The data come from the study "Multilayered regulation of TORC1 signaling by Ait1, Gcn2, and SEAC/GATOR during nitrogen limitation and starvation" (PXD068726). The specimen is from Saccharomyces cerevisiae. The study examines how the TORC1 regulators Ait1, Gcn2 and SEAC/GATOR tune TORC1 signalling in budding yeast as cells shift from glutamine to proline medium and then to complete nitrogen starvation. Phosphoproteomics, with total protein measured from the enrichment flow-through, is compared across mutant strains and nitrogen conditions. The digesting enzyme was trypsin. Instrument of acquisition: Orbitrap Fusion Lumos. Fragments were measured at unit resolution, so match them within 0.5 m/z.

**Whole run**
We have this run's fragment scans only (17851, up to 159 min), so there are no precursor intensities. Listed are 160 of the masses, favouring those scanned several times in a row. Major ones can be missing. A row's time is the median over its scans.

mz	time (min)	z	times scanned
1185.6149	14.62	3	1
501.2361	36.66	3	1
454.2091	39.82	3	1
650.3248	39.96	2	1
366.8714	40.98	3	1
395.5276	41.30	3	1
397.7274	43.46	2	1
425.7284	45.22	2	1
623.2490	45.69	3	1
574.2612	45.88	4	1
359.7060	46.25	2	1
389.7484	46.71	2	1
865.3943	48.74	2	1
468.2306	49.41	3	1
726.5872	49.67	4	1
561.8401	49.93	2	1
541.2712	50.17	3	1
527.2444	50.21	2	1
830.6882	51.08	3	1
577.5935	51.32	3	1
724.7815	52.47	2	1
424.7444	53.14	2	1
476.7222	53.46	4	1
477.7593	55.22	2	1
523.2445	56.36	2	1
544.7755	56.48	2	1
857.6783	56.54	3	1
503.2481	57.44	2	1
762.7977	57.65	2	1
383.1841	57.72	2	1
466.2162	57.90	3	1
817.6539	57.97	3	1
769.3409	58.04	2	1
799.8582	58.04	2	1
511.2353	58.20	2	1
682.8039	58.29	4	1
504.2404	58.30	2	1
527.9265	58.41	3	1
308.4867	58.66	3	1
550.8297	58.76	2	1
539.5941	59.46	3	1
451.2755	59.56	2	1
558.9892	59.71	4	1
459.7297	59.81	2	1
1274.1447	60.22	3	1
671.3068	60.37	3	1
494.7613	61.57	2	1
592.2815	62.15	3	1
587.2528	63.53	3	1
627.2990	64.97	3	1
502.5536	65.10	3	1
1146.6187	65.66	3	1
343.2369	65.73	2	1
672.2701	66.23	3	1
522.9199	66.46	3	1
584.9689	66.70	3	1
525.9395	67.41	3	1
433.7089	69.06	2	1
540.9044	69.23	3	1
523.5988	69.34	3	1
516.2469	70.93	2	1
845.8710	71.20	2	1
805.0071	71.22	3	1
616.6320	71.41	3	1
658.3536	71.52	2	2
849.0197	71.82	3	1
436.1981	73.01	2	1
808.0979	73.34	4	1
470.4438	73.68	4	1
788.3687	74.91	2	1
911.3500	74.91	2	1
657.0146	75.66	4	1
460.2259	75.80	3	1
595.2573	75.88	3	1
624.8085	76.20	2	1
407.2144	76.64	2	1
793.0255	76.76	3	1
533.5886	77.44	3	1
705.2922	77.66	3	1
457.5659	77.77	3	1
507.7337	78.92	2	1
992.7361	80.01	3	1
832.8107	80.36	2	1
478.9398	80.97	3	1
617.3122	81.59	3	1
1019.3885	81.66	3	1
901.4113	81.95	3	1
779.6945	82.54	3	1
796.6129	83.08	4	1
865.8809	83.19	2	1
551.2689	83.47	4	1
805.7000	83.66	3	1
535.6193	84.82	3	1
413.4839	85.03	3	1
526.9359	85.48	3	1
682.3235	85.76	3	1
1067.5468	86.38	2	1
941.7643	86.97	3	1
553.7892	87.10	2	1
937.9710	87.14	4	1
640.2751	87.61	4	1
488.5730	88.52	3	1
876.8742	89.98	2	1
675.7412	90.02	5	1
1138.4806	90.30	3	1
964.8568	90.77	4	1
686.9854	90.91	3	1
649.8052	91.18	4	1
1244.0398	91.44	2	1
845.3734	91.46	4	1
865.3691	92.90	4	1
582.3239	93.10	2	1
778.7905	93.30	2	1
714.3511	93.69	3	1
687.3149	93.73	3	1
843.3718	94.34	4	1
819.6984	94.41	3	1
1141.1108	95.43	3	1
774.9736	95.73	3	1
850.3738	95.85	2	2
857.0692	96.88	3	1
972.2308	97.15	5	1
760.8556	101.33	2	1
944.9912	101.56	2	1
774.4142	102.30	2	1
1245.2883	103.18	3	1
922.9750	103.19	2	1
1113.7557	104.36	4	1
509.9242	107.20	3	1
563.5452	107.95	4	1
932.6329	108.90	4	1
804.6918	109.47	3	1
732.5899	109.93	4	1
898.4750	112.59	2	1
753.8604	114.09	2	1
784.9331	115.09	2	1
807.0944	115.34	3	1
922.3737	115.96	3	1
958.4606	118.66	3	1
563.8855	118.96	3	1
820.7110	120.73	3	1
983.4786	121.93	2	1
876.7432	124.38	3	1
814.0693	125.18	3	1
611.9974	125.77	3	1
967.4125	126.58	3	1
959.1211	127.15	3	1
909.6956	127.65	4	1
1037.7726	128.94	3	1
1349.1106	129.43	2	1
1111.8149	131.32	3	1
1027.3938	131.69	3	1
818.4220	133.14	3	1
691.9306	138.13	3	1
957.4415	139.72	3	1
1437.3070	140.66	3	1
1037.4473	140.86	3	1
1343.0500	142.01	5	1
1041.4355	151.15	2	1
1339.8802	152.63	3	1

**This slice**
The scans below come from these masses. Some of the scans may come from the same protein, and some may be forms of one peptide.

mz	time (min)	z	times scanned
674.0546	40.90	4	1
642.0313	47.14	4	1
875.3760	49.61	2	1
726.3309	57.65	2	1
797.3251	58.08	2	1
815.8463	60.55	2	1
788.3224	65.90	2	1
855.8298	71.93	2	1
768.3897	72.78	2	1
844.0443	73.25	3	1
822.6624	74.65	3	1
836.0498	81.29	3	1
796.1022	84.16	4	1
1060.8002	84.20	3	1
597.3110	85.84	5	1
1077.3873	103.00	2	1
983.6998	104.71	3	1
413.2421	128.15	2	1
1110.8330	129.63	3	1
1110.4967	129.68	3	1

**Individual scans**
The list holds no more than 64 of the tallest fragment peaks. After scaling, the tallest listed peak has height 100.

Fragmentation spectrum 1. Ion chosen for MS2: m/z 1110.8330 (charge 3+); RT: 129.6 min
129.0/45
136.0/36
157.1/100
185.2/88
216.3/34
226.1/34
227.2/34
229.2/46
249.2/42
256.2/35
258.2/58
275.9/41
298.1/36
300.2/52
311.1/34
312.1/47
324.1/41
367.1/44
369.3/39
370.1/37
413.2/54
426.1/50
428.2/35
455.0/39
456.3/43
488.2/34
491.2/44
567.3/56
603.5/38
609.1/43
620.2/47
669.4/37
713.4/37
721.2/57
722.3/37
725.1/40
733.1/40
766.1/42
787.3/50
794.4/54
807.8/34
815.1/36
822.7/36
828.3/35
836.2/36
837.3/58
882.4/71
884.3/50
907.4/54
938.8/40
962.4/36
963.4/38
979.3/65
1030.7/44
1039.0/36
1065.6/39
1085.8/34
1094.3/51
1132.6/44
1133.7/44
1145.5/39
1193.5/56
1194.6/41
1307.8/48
Candidate: AIIDADS[Phospho]ITQHPDFQQYLNTAADTDDNEK with an M+1 precursor
Estimated probability: 0.45
Other possibilities: AIIDADSIT[Phospho]QHPDFQQYLNTAADTDDNEK with an M+1 precursor (prob. 0.35); AIIDADSITQHPDFQQYLNT[Phospho]AADTDDNEK with an M+1 precursor (prob. 0.05)
Source protein: DNA-binding protein REB1 (REB1, P21538)
Peak assignments (first sequence):
136.0,immonium Y
157.1,a2
185.2,b2
413.2,b4
620.2,y5
721.2,y6
907.4,y8
1193.5,y11
1194.6,y11 isotope

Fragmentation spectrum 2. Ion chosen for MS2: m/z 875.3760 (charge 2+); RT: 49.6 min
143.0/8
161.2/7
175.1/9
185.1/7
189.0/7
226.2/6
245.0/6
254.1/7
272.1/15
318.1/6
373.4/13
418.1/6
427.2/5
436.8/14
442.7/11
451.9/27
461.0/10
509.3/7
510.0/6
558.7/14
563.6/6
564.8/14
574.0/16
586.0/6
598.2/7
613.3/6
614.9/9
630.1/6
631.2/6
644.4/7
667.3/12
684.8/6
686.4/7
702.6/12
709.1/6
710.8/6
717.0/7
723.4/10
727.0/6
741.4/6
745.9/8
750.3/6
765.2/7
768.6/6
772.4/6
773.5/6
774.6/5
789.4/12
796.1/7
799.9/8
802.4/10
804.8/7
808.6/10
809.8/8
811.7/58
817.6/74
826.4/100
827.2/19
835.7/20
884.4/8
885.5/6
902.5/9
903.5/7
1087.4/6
Candidate: STTTDEDLSSSQS[Phospho]RR
Estimated probability: 0.40
Other possibilities: STTTDEDLSSS[Phospho]QSRR (prob. 0.25); STTTDEDLSS[Phospho]SQSRR (prob. 0.15); STTTDEDLS[Phospho]SSQSRR (prob. 0.10)
Source protein: DNA mismatch repair protein MSH6 (MSH6, Q03834)
Peak assignments (first sequence):
161.2,a2
175.1,y1
189.0,b2
272.1,b3-H2O
451.9,y8-H3PO4++
509.3,y9-H3PO4++
558.7,y9++
574.0,y10-H3PO4++
750.3,b7
789.4,y7-H3PO4
826.4,precursor-H3PO4++
902.5,y8-H3PO4
903.5,y8-H3PO4 isotope

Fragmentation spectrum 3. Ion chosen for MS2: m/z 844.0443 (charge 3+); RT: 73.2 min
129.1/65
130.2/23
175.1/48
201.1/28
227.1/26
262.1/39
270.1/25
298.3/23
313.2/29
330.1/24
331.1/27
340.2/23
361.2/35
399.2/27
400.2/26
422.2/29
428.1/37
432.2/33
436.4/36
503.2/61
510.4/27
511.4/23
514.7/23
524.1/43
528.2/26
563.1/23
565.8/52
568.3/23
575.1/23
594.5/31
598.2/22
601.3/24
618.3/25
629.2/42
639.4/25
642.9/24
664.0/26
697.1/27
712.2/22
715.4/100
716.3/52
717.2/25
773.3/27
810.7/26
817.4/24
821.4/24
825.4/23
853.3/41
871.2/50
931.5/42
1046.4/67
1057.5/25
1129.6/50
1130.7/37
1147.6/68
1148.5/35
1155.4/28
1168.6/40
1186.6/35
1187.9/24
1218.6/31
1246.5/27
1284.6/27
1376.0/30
Candidate: RIEETSTNDTVEGESS[Phospho]PDAAVSR
Estimated probability: 0.85
Other possibilities: RIEETSTNDTVEGES[Phospho]SPDAAVSR (prob. 0.10)
Source protein: Vacuolar protein sorting-associated protein 72 (VPS72, Q03388)
Peak assignments (first sequence):
129.1,a1
175.1,y1
262.1,y2
270.1,b2
361.2,y3
399.2,b3
432.2,y4
436.4,y9-H3PO4++
503.2,y5
510.4,b4-H2O
528.2,b4
601.3,a5 or y6-NH3
618.3,y6
629.2,b5
642.9,y12++
715.4,y7
817.4,b7
931.5,b8
1046.4,b9
1057.5,y11-H3PO4 or y20-H2O++
1129.6,b22-H3PO4++ or b10-H2O
1147.6,b10
1148.5,b10 isotope
1155.4,y11
1187.9,y22++
1246.5,b11
1284.6,y12

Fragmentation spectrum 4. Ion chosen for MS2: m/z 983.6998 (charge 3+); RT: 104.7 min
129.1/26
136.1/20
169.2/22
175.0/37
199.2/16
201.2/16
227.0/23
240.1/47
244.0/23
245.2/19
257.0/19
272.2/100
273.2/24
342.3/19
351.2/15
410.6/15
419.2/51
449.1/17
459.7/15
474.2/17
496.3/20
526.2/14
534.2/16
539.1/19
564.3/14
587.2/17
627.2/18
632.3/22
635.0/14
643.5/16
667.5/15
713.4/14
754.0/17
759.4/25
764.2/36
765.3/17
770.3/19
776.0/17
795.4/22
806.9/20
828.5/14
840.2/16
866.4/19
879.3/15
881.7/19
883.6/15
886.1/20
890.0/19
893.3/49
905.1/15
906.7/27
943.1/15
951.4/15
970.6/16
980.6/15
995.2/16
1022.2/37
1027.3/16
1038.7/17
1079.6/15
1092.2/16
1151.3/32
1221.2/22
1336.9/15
Candidate: IIDNEQS[Phospho]DAEEDDDEEEEDDDFPR
Estimated probability: 0.99
Source protein: Ribosomal RNA-processing protein 15 (RRP15, Q06511)
Peak assignments:
175.0,y1
199.2,a2
227.0,b2
272.2,y2
342.3,b3
419.2,y3
534.2,y4
764.2,y6
765.3,y6 isotope
893.3,y7
995.2,b8
1022.2,y8
1151.3,y9

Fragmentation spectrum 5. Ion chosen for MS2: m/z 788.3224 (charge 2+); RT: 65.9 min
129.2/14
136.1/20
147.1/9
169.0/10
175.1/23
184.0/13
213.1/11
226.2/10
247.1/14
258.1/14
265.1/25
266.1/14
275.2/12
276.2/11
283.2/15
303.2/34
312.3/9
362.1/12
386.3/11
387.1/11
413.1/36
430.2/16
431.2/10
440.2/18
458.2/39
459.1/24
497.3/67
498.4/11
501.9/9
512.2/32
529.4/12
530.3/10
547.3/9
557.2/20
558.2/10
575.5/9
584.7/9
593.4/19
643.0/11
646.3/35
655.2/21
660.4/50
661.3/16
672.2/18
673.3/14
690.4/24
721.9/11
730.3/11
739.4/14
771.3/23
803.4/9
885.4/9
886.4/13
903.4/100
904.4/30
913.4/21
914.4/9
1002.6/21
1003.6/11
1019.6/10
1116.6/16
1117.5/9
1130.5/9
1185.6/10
Candidate: EYS[Phospho]NVDQYGHQR
Estimated probability: 0.99
Source protein: Uncharacterized transporter YNL095C (YNL095C, P53932)
Peak assignments:
136.1,immonium Y
175.1,y1
265.1,a2
275.2,b2-H2O
303.2,y2
362.1,b3-H3PO4
440.2,y3
497.3,y4
498.4,y4 isotope
501.9,y8++
557.2,b4-NH3
593.4,y10-H3PO4++
655.2,b5-H2O
660.4,y5
661.3,y5 isotope
673.3,b5
690.4,b6-H3PO4
739.4,precursor-H3PO4++
771.3,b6-NH3 or y6-NH3
885.4,y7-H2O
886.4,y7-NH3
903.4,y7
904.4,y7 isotope
1002.6,y8
1003.6,y8 isotope
1116.6,y9
1117.5,y9 isotope
1185.6,y10-H3PO4

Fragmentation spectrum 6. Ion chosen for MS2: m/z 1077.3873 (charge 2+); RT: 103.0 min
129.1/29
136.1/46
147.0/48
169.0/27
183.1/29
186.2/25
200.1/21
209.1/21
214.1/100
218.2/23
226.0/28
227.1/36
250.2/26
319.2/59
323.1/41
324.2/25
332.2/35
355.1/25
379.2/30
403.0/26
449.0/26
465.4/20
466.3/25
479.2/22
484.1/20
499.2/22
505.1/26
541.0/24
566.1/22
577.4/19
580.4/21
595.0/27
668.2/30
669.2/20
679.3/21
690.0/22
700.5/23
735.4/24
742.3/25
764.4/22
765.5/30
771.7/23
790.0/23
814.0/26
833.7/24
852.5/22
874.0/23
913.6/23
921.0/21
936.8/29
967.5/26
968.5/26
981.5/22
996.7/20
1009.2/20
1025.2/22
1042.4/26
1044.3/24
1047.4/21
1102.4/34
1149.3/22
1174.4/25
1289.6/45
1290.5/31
Candidate: VNYAES[Phospho]DDDDS[Phospho]DTTFTAK
Estimated probability: 0.60
Other possibilities: VNYAES[Phospho]DDDDSDT[Phospho]TFTAK (prob. 0.10); VNY[Phospho]AESDDDDS[Phospho]DTTFTAK (prob. 0.10); VNYAES[Phospho]DDDDSDTT[Phospho]FTAK (prob. 0.05)
Source protein: DNA mismatch repair protein MSH6 (MSH6, Q03834)
Peak assignments (first sequence):
129.1,y1-H2O
136.1,immonium Y
147.0,y1
186.2,a2
200.1,y2-H2O
214.1,b2
218.2,y2
319.2,y3
466.3,y4
577.4,b5
668.2,y6
852.5,y8-H3PO4
967.5,y9-H3PO4
1047.4,y9-H2O

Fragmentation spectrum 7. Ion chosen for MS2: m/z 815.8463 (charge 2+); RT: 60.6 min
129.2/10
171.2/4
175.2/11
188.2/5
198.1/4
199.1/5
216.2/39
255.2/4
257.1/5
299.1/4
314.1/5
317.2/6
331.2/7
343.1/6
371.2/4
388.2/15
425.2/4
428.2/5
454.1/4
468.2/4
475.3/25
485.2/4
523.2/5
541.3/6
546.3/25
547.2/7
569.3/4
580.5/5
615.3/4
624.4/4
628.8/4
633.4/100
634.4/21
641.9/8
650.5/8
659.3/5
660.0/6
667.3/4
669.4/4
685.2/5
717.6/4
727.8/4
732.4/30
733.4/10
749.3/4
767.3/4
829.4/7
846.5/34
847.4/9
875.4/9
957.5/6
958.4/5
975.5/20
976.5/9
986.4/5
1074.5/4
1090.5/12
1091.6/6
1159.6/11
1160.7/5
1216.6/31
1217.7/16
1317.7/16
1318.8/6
Candidate: TNTGS[Phospho]DENVSASGGVR
Estimated probability: 0.98
Source protein: G protein-coupled receptor GPR1 (GPR1, Q12361)
Peak assignments:
175.2,y1
188.2,a2
198.1,b2-H2O
199.1,b2-NH3
216.2,b2
257.1,y2-NH3
299.1,b3-H2O
314.1,y3-NH3
317.2,b3
331.2,y3
371.2,y4-NH3
388.2,y4
475.3,y5
523.2,b5-H2O
546.3,y6
547.2,y6 isotope
580.5,y12-H3PO4++
615.3,y7-H2O
633.4,y7
634.4,y7 isotope
659.3,y14-H3PO4++
732.4,y8
733.4,y8 isotope
767.3,b7-H2O
829.4,y9-NH3
846.5,y9
847.4,y9 isotope
957.5,y10-H2O
975.5,y10
976.5,y10 isotope
1090.5,y11
1091.6,y11 isotope
1159.6,y12-H3PO4
1160.7,y12-H3PO4 isotope
1216.6,y13-H3PO4
1217.7,y13-H3PO4 isotope
1317.7,y14-H3PO4
1318.8,y14-H3PO4 isotope

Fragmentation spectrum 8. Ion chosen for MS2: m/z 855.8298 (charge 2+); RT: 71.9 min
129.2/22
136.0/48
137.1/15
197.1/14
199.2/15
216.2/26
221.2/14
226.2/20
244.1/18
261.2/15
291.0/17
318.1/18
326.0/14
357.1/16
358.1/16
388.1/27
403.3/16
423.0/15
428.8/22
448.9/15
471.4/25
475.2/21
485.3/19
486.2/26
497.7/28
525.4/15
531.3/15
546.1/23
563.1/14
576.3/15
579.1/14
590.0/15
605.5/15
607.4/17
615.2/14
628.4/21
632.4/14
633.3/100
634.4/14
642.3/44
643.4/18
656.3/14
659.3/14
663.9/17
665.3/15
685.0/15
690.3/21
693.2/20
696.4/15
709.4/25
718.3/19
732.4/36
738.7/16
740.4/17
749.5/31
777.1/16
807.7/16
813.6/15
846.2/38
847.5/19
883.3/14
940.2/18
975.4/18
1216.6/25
Candidate: T[Phospho]NTGS[Phospho]DENVSASGGVR
Estimated probability: 0.45
Other possibilities: TNT[Phospho]GS[Phospho]DENVSASGGVR (prob. 0.40); T[Phospho]NT[Phospho]GSDENVSASGGVR (prob. 0.10)
Source protein: G protein-coupled receptor GPR1 (GPR1, Q12361)
Peak assignments (first sequence):
388.1,y4
475.2,y5
546.1,y6 or y11++
633.3,y7
634.4,y7 isotope
659.3,y14-H3PO4++
732.4,y8
975.4,y10

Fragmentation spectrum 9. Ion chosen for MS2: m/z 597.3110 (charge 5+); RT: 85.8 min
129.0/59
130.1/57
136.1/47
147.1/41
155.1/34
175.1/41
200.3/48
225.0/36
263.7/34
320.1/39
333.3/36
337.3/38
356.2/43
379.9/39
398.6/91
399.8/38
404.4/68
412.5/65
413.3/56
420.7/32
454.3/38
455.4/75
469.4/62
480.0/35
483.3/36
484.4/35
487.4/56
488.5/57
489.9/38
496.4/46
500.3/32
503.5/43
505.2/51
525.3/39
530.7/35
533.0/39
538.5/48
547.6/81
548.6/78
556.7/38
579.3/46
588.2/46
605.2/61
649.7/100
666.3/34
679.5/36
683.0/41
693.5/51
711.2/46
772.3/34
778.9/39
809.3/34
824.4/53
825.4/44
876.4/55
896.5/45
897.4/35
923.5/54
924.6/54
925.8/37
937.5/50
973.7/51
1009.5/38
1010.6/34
Candidate: KTTTS[Phospho]PINIPGGNRDNLIIGPHSHSFK with an M+1 precursor
Estimated probability: 0.60
Other possibilities: KT[Phospho]TTSPINIPGGNRDNLIIGPHSHSFK with an M+1 precursor (prob. 0.10); KTTT[Phospho]SPINIPGGNRDNLIIGPHSHSFK with an M+1 precursor (prob. 0.10); KTT[Phospho]TSPINIPGGNRDNLIIGPHSHSFK with an M+1 precursor (prob. 0.10)
Source protein: PHO85 cyclin-7 (PCL7, P40186)
Peak assignments (first sequence):
147.1,y1
605.2,y5
809.3,b7
896.5,y8 or y16++
923.5,b8
973.7,y18++
1009.5,y9

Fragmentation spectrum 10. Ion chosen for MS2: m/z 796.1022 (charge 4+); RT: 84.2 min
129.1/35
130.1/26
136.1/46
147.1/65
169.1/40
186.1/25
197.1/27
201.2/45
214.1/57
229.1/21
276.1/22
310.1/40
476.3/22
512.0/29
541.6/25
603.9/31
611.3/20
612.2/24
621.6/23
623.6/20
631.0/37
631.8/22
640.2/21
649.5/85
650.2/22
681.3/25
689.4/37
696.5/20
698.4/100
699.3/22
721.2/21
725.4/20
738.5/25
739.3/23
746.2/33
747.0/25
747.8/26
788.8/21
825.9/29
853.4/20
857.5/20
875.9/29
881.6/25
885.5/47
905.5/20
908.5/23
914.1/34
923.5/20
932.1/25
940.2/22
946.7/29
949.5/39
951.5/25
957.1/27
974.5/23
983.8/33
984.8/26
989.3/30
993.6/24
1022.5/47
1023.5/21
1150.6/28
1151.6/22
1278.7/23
Candidate: VNNNADRC[Carbamidomethyl]ENS[Phospho]SFTNVQQHFQAQTYK with an M+1 precursor
Estimated probability: 0.65
Other possibilities: VNNNADRC[Carbamidomethyl]ENSS[Phospho]FTNVQQHFQAQTYK with an M+1 precursor (prob. 0.20); VNNNADRC[Carbamidomethyl]ENSSFT[Phospho]NVQQHFQAQTYK with an M+1 precursor (prob. 0.10)
Source protein: G protein-coupled receptor GPR1 (GPR1, Q12361)
Peak assignments (first sequence):
129.1,y1-H2O
136.1,immonium Y
147.1,y1
186.1,a2
197.1,b2-NH3
214.1,b2
310.1,y2
512.0,y8++
611.3,b6-NH3
689.4,y11++
738.5,y6
853.4,b15-H3PO4++
885.5,y7
914.1,y15++ or y22+++
1022.5,y8
1023.5,y8 isotope
1150.6,y9
1151.6,y9 isotope
1278.7,y10

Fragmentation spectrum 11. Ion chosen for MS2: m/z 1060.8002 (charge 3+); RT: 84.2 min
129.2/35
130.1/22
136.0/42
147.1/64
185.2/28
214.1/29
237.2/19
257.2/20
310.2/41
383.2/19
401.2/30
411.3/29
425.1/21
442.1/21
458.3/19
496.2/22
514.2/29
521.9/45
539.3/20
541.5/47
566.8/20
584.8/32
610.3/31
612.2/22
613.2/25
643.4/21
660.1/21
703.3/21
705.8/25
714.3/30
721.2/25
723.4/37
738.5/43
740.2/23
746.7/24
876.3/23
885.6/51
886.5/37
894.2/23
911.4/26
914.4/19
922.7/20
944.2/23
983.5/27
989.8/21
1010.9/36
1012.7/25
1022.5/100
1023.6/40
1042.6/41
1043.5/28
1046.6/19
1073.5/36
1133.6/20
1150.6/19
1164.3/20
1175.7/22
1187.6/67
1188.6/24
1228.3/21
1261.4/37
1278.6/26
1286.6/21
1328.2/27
Candidate: VNNNADRC[Carbamidomethyl]ENS[Phospho]SFTNVQQHFQAQTYK
Estimated probability: 0.40
Other possibilities: VNNNADRC[Carbamidomethyl]ENSS[Phospho]FTNVQQHFQAQTYK (prob. 0.40); VNNNADRC[Carbamidomethyl]ENSSFT[Phospho]NVQQHFQAQTYK (prob. 0.20)
Source protein: G protein-coupled receptor GPR1 (GPR1, Q12361)
Peak assignments (first sequence):
129.2,y1-H2O
136.0,immonium Y
147.1,y1
214.1,b2
257.2,b5++
310.2,y2
411.3,y3
425.1,b4-NH3
442.1,b4
496.2,b5-NH3
539.3,y4
610.3,y5
721.2,b12++
738.5,y6
746.7,y18+++ or y12++
885.6,y7
886.5,y7 isotope
989.8,y24+++
1022.5,y8
1023.6,y8 isotope
1073.5,b9
1133.6,y9-NH3
1150.6,y9
1187.6,b10
1188.6,b10 isotope
1228.3,y20-H3PO4++
1278.6,y10

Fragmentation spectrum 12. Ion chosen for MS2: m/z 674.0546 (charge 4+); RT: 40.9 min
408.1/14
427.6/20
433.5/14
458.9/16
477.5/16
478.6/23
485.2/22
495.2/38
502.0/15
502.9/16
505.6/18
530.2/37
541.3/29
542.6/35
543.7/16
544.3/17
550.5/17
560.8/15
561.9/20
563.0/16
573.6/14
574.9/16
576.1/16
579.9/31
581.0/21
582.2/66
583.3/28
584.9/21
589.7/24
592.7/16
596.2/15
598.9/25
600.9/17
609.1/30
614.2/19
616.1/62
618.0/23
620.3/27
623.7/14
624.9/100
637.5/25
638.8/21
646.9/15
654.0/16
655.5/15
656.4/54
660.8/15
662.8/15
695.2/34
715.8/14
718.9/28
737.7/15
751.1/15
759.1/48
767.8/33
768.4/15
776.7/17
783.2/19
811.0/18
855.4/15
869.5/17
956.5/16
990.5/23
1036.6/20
Candidate: KDTTRSPSHSNSSS[Phospho]PSSSSLSSSSSK with an M+1 precursor
Estimated probability: 0.25
Other possibilities: KDTTRS[Phospho]PSHSNSSSPSSSSLSSSSSK with an M+1 precursor (prob. 0.20); KDTTRSPSHSNS[Phospho]SSPSSSSLSSSSSK with an M+1 precursor (prob. 0.10); KDTTRSPSHSNSS[Phospho]SPSSSSLSSSSSK with an M+1 precursor (prob. 0.10)
Source protein: Transcriptional regulatory protein RCO1 (RCO1, Q04779), if the peptide is right
Peak assignments (first sequence):
408.1,y4
495.2,y5
579.9,b16+++
582.2,y6
583.3,y6 isotope
695.2,y7
767.8,b14-H2O++
776.7,b15-H3PO4++ or b14++
869.5,y9
956.5,y10

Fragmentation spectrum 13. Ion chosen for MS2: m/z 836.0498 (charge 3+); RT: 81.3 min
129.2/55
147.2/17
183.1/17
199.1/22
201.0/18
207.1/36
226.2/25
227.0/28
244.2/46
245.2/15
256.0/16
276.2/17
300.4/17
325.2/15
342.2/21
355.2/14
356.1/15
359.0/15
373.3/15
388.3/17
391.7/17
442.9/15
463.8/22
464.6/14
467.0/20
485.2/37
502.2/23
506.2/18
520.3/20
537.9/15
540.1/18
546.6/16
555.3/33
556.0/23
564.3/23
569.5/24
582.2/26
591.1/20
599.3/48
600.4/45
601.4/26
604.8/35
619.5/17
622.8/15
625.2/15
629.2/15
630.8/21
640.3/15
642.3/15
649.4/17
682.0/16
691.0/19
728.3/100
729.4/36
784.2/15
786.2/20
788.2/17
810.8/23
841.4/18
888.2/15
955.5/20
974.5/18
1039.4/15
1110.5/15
Candidate: S[Phospho]FKNEHSNLAVEDNIPEEEPK
Estimated probability: 0.75
Other possibilities: SFKNEHS[Phospho]NLAVEDNIPEEEPK (prob. 0.25)
Source protein: Transcriptional regulatory protein RCO1 (RCO1, Q04779)
Peak assignments (first sequence):
129.2,y1-H2O
147.2,y1
226.2,y2-H2O
244.2,y2
355.2,y3-H2O
373.3,y3
463.8,b8-H3PO4++
485.2,y4-NH3 or b13-H3PO4+++
502.2,y4
520.3,b9-H3PO4++
540.1,b4-NH3
569.5,b9++
604.8,b10++
728.3,y6
729.4,y6 isotope
841.4,y7
955.5,y8
1110.5,b10-H3PO4

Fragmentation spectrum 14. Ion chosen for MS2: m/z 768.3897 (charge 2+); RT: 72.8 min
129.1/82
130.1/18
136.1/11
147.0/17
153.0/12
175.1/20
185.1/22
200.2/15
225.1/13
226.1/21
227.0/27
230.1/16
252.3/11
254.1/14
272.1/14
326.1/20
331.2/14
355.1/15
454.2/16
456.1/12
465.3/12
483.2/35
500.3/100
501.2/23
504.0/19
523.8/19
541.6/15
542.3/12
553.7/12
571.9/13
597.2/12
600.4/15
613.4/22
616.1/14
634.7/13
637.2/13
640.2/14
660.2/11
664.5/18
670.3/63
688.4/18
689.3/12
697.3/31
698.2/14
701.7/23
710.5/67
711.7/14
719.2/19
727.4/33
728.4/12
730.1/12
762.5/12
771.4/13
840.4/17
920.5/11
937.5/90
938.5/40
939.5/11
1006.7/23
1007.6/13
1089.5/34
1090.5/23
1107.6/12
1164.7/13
Candidate: KTTTS[Phospho]PINIPGGNR
Estimated probability: 0.90
Other possibilities: KTTT[Phospho]SPINIPGGNR (prob. 0.05)
Source protein: PHO85 cyclin-7 (PCL7, P40186)
Peak assignments (first sequence):
175.1,y1
230.1,b2
272.1,y2-NH3
331.2,b3
483.2,y5-NH3
500.3,y5
613.4,y6
727.4,y7
728.4,y7 isotope
840.4,y8
920.5,y9-NH3
937.5,y9
938.5,y9 isotope
1107.6,y11-H3PO4

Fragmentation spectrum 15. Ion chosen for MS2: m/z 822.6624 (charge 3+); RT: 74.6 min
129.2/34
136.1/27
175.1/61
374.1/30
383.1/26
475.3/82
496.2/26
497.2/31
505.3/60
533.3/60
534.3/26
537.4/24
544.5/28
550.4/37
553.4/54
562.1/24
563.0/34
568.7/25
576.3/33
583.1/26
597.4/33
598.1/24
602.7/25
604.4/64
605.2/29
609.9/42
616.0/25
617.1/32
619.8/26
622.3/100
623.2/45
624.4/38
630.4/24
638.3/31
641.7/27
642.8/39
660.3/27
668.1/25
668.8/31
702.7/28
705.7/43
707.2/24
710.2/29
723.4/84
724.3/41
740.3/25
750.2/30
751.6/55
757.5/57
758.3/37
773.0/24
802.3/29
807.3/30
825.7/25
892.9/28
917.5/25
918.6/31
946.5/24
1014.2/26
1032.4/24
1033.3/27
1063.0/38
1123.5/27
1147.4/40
Candidate: RVNYAES[Phospho]DDDDS[Phospho]DTTFTAKR
Estimated probability: 0.70
Other possibilities: RVNYAES[Phospho]DDDDSDT[Phospho]TFTAKR (prob. 0.25)
Source protein: DNA mismatch repair protein MSH6 (MSH6, Q03834)
Peak assignments (first sequence):
129.2,a1
136.1,immonium Y
175.1,y1
374.1,y3
475.3,y4
533.3,b4
534.3,b4 isotope
604.4,b5
605.2,b5 isotope
619.8,y11-H3PO4++
622.3,y5
668.8,y11++
723.4,y6
724.3,y6 isotope
773.0,b13-H3PO4++
917.5,b8-H3PO4
918.6,y16-H3PO4++
1032.4,b9-H3PO4
1033.3,b18-H3PO4++
1123.5,y10-H3PO4

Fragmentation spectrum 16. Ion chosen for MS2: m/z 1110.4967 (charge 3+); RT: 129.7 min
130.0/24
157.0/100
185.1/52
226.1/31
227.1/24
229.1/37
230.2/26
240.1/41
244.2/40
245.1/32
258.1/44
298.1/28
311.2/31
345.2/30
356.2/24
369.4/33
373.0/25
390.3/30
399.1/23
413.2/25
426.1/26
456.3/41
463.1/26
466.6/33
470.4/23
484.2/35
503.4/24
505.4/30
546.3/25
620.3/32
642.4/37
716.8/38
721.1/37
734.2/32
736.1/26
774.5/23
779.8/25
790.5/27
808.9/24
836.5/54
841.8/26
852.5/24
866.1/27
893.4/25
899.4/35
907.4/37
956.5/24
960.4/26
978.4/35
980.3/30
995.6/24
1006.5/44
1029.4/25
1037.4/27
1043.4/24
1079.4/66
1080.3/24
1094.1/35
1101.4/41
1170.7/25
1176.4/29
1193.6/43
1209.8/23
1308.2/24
Candidate: AIIDADS[Phospho]ITQHPDFQQYLNTAADTDDNEK
Estimated probability: 0.60
Other possibilities: AIIDADSIT[Phospho]QHPDFQQYLNTAADTDDNEK (prob. 0.35)
Source protein: DNA-binding protein REB1 (REB1, P21538)
Peak assignments (first sequence):
157.0,a2
185.1,b2
298.1,b3
390.3,y3
413.2,b4
484.2,b5
505.4,y4
620.3,y5
721.1,y6
790.5,y14-H2O++
836.5,y7
907.4,y8
960.4,y9-H2O
978.4,y9
980.3,b9
1043.4,y18++ or y27-H2O+++
1079.4,y10
1080.3,y10 isotope
1176.4,b20++ or y11-NH3
1193.6,y11

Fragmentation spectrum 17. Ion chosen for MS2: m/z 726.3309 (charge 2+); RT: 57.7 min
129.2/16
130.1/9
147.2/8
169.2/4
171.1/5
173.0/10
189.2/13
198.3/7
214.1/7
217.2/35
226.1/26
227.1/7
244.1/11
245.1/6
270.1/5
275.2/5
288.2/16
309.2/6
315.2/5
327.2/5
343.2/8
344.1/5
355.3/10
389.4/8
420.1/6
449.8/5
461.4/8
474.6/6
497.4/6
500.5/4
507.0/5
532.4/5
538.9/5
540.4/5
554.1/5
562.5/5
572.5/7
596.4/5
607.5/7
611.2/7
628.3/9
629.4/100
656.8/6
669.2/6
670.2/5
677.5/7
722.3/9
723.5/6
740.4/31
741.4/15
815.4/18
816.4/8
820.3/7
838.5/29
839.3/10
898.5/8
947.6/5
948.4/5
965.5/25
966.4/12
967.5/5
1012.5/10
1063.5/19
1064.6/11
Candidate: SEATPQPATSAS[Phospho]PK
Estimated probability: 0.60
Other possibilities: SEATPQPATS[Phospho]ASPK (prob. 0.20); SEATPQPAT[Phospho]SASPK (prob. 0.20)
Source protein: Serine/threonine-protein phosphatase 2B catalytic subunit A2 (CMP2, P14747)
Peak assignments (first sequence):
129.2,y1-H2O
147.2,y1
189.2,a2
217.2,b2
226.1,y2-H2O
244.1,y2
270.1,b3-H2O
288.2,b3
389.4,b4
532.4,y10++
572.5,y6-H3PO4
596.4,b6-H2O
740.4,y8-H3PO4
741.4,y7
838.5,y8
839.3,y8 isotope
965.5,y10-H3PO4
1063.5,y10
1064.6,y10 isotope

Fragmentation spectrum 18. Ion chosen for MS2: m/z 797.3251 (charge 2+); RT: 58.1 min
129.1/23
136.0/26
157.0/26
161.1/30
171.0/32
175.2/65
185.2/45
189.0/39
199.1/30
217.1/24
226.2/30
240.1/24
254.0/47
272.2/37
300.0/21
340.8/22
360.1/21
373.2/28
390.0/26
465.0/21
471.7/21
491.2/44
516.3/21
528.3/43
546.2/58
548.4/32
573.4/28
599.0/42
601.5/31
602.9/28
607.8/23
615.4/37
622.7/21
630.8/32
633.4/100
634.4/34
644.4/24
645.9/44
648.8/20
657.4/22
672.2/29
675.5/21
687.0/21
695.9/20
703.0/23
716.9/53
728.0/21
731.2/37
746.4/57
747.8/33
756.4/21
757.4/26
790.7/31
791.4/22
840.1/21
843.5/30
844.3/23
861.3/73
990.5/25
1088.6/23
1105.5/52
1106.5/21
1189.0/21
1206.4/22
Candidate: STTTDEDLSSS[Phospho]QSR
Estimated probability: 0.55
Other possibilities: STTTDEDLSSSQS[Phospho]R (prob. 0.20); STTTDEDLSS[Phospho]SQSR (prob. 0.20)
Source protein: DNA mismatch repair protein MSH6 (MSH6, Q03834)
Peak assignments (first sequence):
157.0,y1-H2O
161.1,a2
171.0,b2-H2O
175.2,y1
189.0,b2
272.2,b3-H2O
373.2,b4-H2O or y3-NH3
390.0,y3
546.2,y5-H3PO4
633.4,y6-H3PO4
634.4,y6-H3PO4 isotope
731.2,y6
746.4,y7-H3PO4
861.3,y8-H3PO4
990.5,y9-H3PO4
1088.6,y9
1105.5,y10-H3PO4
1206.4,y11-H3PO4

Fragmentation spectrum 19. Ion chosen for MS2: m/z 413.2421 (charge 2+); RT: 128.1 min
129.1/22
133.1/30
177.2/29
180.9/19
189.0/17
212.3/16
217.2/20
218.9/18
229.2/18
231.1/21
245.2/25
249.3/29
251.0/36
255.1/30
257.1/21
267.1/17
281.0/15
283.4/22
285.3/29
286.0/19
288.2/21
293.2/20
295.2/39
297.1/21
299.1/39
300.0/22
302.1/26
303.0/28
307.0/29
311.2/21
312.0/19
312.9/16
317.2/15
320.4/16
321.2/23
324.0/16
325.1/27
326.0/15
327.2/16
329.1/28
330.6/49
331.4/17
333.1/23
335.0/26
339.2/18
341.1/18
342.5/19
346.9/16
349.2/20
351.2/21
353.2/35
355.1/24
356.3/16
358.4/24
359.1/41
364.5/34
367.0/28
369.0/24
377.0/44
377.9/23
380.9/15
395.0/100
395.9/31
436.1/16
Candidate: no peptide assigned

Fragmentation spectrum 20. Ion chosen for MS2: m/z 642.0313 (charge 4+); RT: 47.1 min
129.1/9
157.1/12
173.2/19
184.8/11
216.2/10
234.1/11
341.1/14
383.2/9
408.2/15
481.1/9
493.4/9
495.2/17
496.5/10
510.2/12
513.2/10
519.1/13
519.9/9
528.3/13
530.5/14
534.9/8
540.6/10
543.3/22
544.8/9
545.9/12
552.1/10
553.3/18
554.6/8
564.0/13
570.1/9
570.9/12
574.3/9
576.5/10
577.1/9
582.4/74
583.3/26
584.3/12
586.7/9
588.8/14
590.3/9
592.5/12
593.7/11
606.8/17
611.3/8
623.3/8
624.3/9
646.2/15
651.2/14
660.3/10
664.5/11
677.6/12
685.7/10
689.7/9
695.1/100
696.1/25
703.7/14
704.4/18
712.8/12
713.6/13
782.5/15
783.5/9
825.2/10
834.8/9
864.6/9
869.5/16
Candidate: DTTRS[Phospho]PSHSNSSSPSSSSLSSSSSK with an M+1 precursor
Estimated probability: 0.65
Other possibilities: DT[Phospho]TRSPSHSNSSSPSSSSLSSSSSK with an M+1 precursor (prob. 0.15); DTT[Phospho]RSPSHSNSSSPSSSSLSSSSSK with an M+1 precursor (prob. 0.10)
Source protein: Transcriptional regulatory protein RCO1 (RCO1, Q04779)
Peak assignments (first sequence):
129.1,y1-H2O
216.2,y2-H2O
234.1,y2
408.2,y4
495.2,y5
543.3,b5-H3PO4
570.9,y12++
582.4,y6
583.3,y6 isotope
623.3,b5-H2O
695.1,y7
696.1,y7 isotope
712.8,b13++ or b14-H3PO4++
782.5,y8
783.5,y8 isotope
825.2,b7
869.5,y9

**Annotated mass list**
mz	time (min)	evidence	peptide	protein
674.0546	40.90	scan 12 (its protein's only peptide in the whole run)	KDTTRSPSHSNSSS[Phospho]PSSSSLSSSSSK with an M+1 precursor (only a guess)	RCO1, if the peptide is right (rests on one peptide)
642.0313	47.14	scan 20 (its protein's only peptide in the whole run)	DTTRS[Phospho]PSHSNSSSPSSSSLSSSSSK with an M+1 precursor (site uncertain)	RCO1 (rests on one peptide)
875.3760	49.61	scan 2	STTTDEDLSSSQS[Phospho]RR (site uncertain)	MSH6
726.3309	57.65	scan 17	SEATPQPATSAS[Phospho]PK (site uncertain)	CMP2
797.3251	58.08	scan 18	STTTDEDLSSS[Phospho]QSR (site uncertain)	MSH6
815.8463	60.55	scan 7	TNTGS[Phospho]DENVSASGGVR	GPR1
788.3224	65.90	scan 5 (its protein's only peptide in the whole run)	EYS[Phospho]NVDQYGHQR	YNL095C (rests on one peptide)
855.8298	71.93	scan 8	T[Phospho]NTGS[Phospho]DENVSASGGVR (site uncertain)	GPR1
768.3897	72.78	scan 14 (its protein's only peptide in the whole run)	KTTTS[Phospho]PINIPGGNR (site uncertain)	PCL7 (rests on one peptide)
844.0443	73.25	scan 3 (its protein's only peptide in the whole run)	RIEETSTNDTVEGESS[Phospho]PDAAVSR (site uncertain)	VPS72 (rests on one peptide)
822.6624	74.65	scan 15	RVNYAES[Phospho]DDDDS[Phospho]DTTFTAKR (site uncertain)	MSH6
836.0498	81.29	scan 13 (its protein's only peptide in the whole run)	S[Phospho]FKNEHSNLAVEDNIPEEEPK (site uncertain)	RCO1 (rests on one peptide)
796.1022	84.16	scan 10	VNNNADRC[Carbamidomethyl]ENS[Phospho]SFTNVQQHFQAQTYK with an M+1 precursor (site uncertain)	GPR1
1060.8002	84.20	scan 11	VNNNADRC[Carbamidomethyl]ENS[Phospho]SFTNVQQHFQAQTYK (site uncertain)	GPR1
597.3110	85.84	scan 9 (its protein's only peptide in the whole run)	KTTTS[Phospho]PINIPGGNRDNLIIGPHSHSFK with an M+1 precursor (site uncertain)	PCL7 (rests on one peptide)
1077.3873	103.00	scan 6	VNYAES[Phospho]DDDDS[Phospho]DTTFTAK (site uncertain)	MSH6
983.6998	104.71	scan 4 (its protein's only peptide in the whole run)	IIDNEQS[Phospho]DAEEDDDEEEEDDDFPR	RRP15 (rests on one peptide)
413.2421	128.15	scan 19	no label	-
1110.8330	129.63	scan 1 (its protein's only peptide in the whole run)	AIIDADS[Phospho]ITQHPDFQQYLNTAADTDDNEK with an M+1 precursor (site uncertain)	REB1 (rests on one peptide)
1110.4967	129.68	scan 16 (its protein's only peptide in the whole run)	AIIDADS[Phospho]ITQHPDFQQYLNTAADTDDNEK (site uncertain)	REB1 (rests on one peptide)

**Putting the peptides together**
- Scans 2, 6, 15 and 18: 4 peptides of DNA mismatch repair protein MSH6 (MSH6, Q03834). These scans cover residues 120-134 and 139-158 of its 1242 residues.
- Scans 7, 8, 10 and 11: 2 peptides of G protein-coupled receptor GPR1 (GPR1, Q12361). These scans cover residues 369-384 and 582-607 of its 961 residues.
- Scans 9 and 14: 2 peptides of PHO85 cyclin-7 (PCL7, P40186). These scans cover residues 9-35 of its 285 residues.
- Scans 13 and 20: 2 peptides of Transcriptional regulatory protein RCO1 (RCO1, Q04779). These scans cover residues 7-31 and 62-82 of its 684 residues. Scan 12 may belong here too.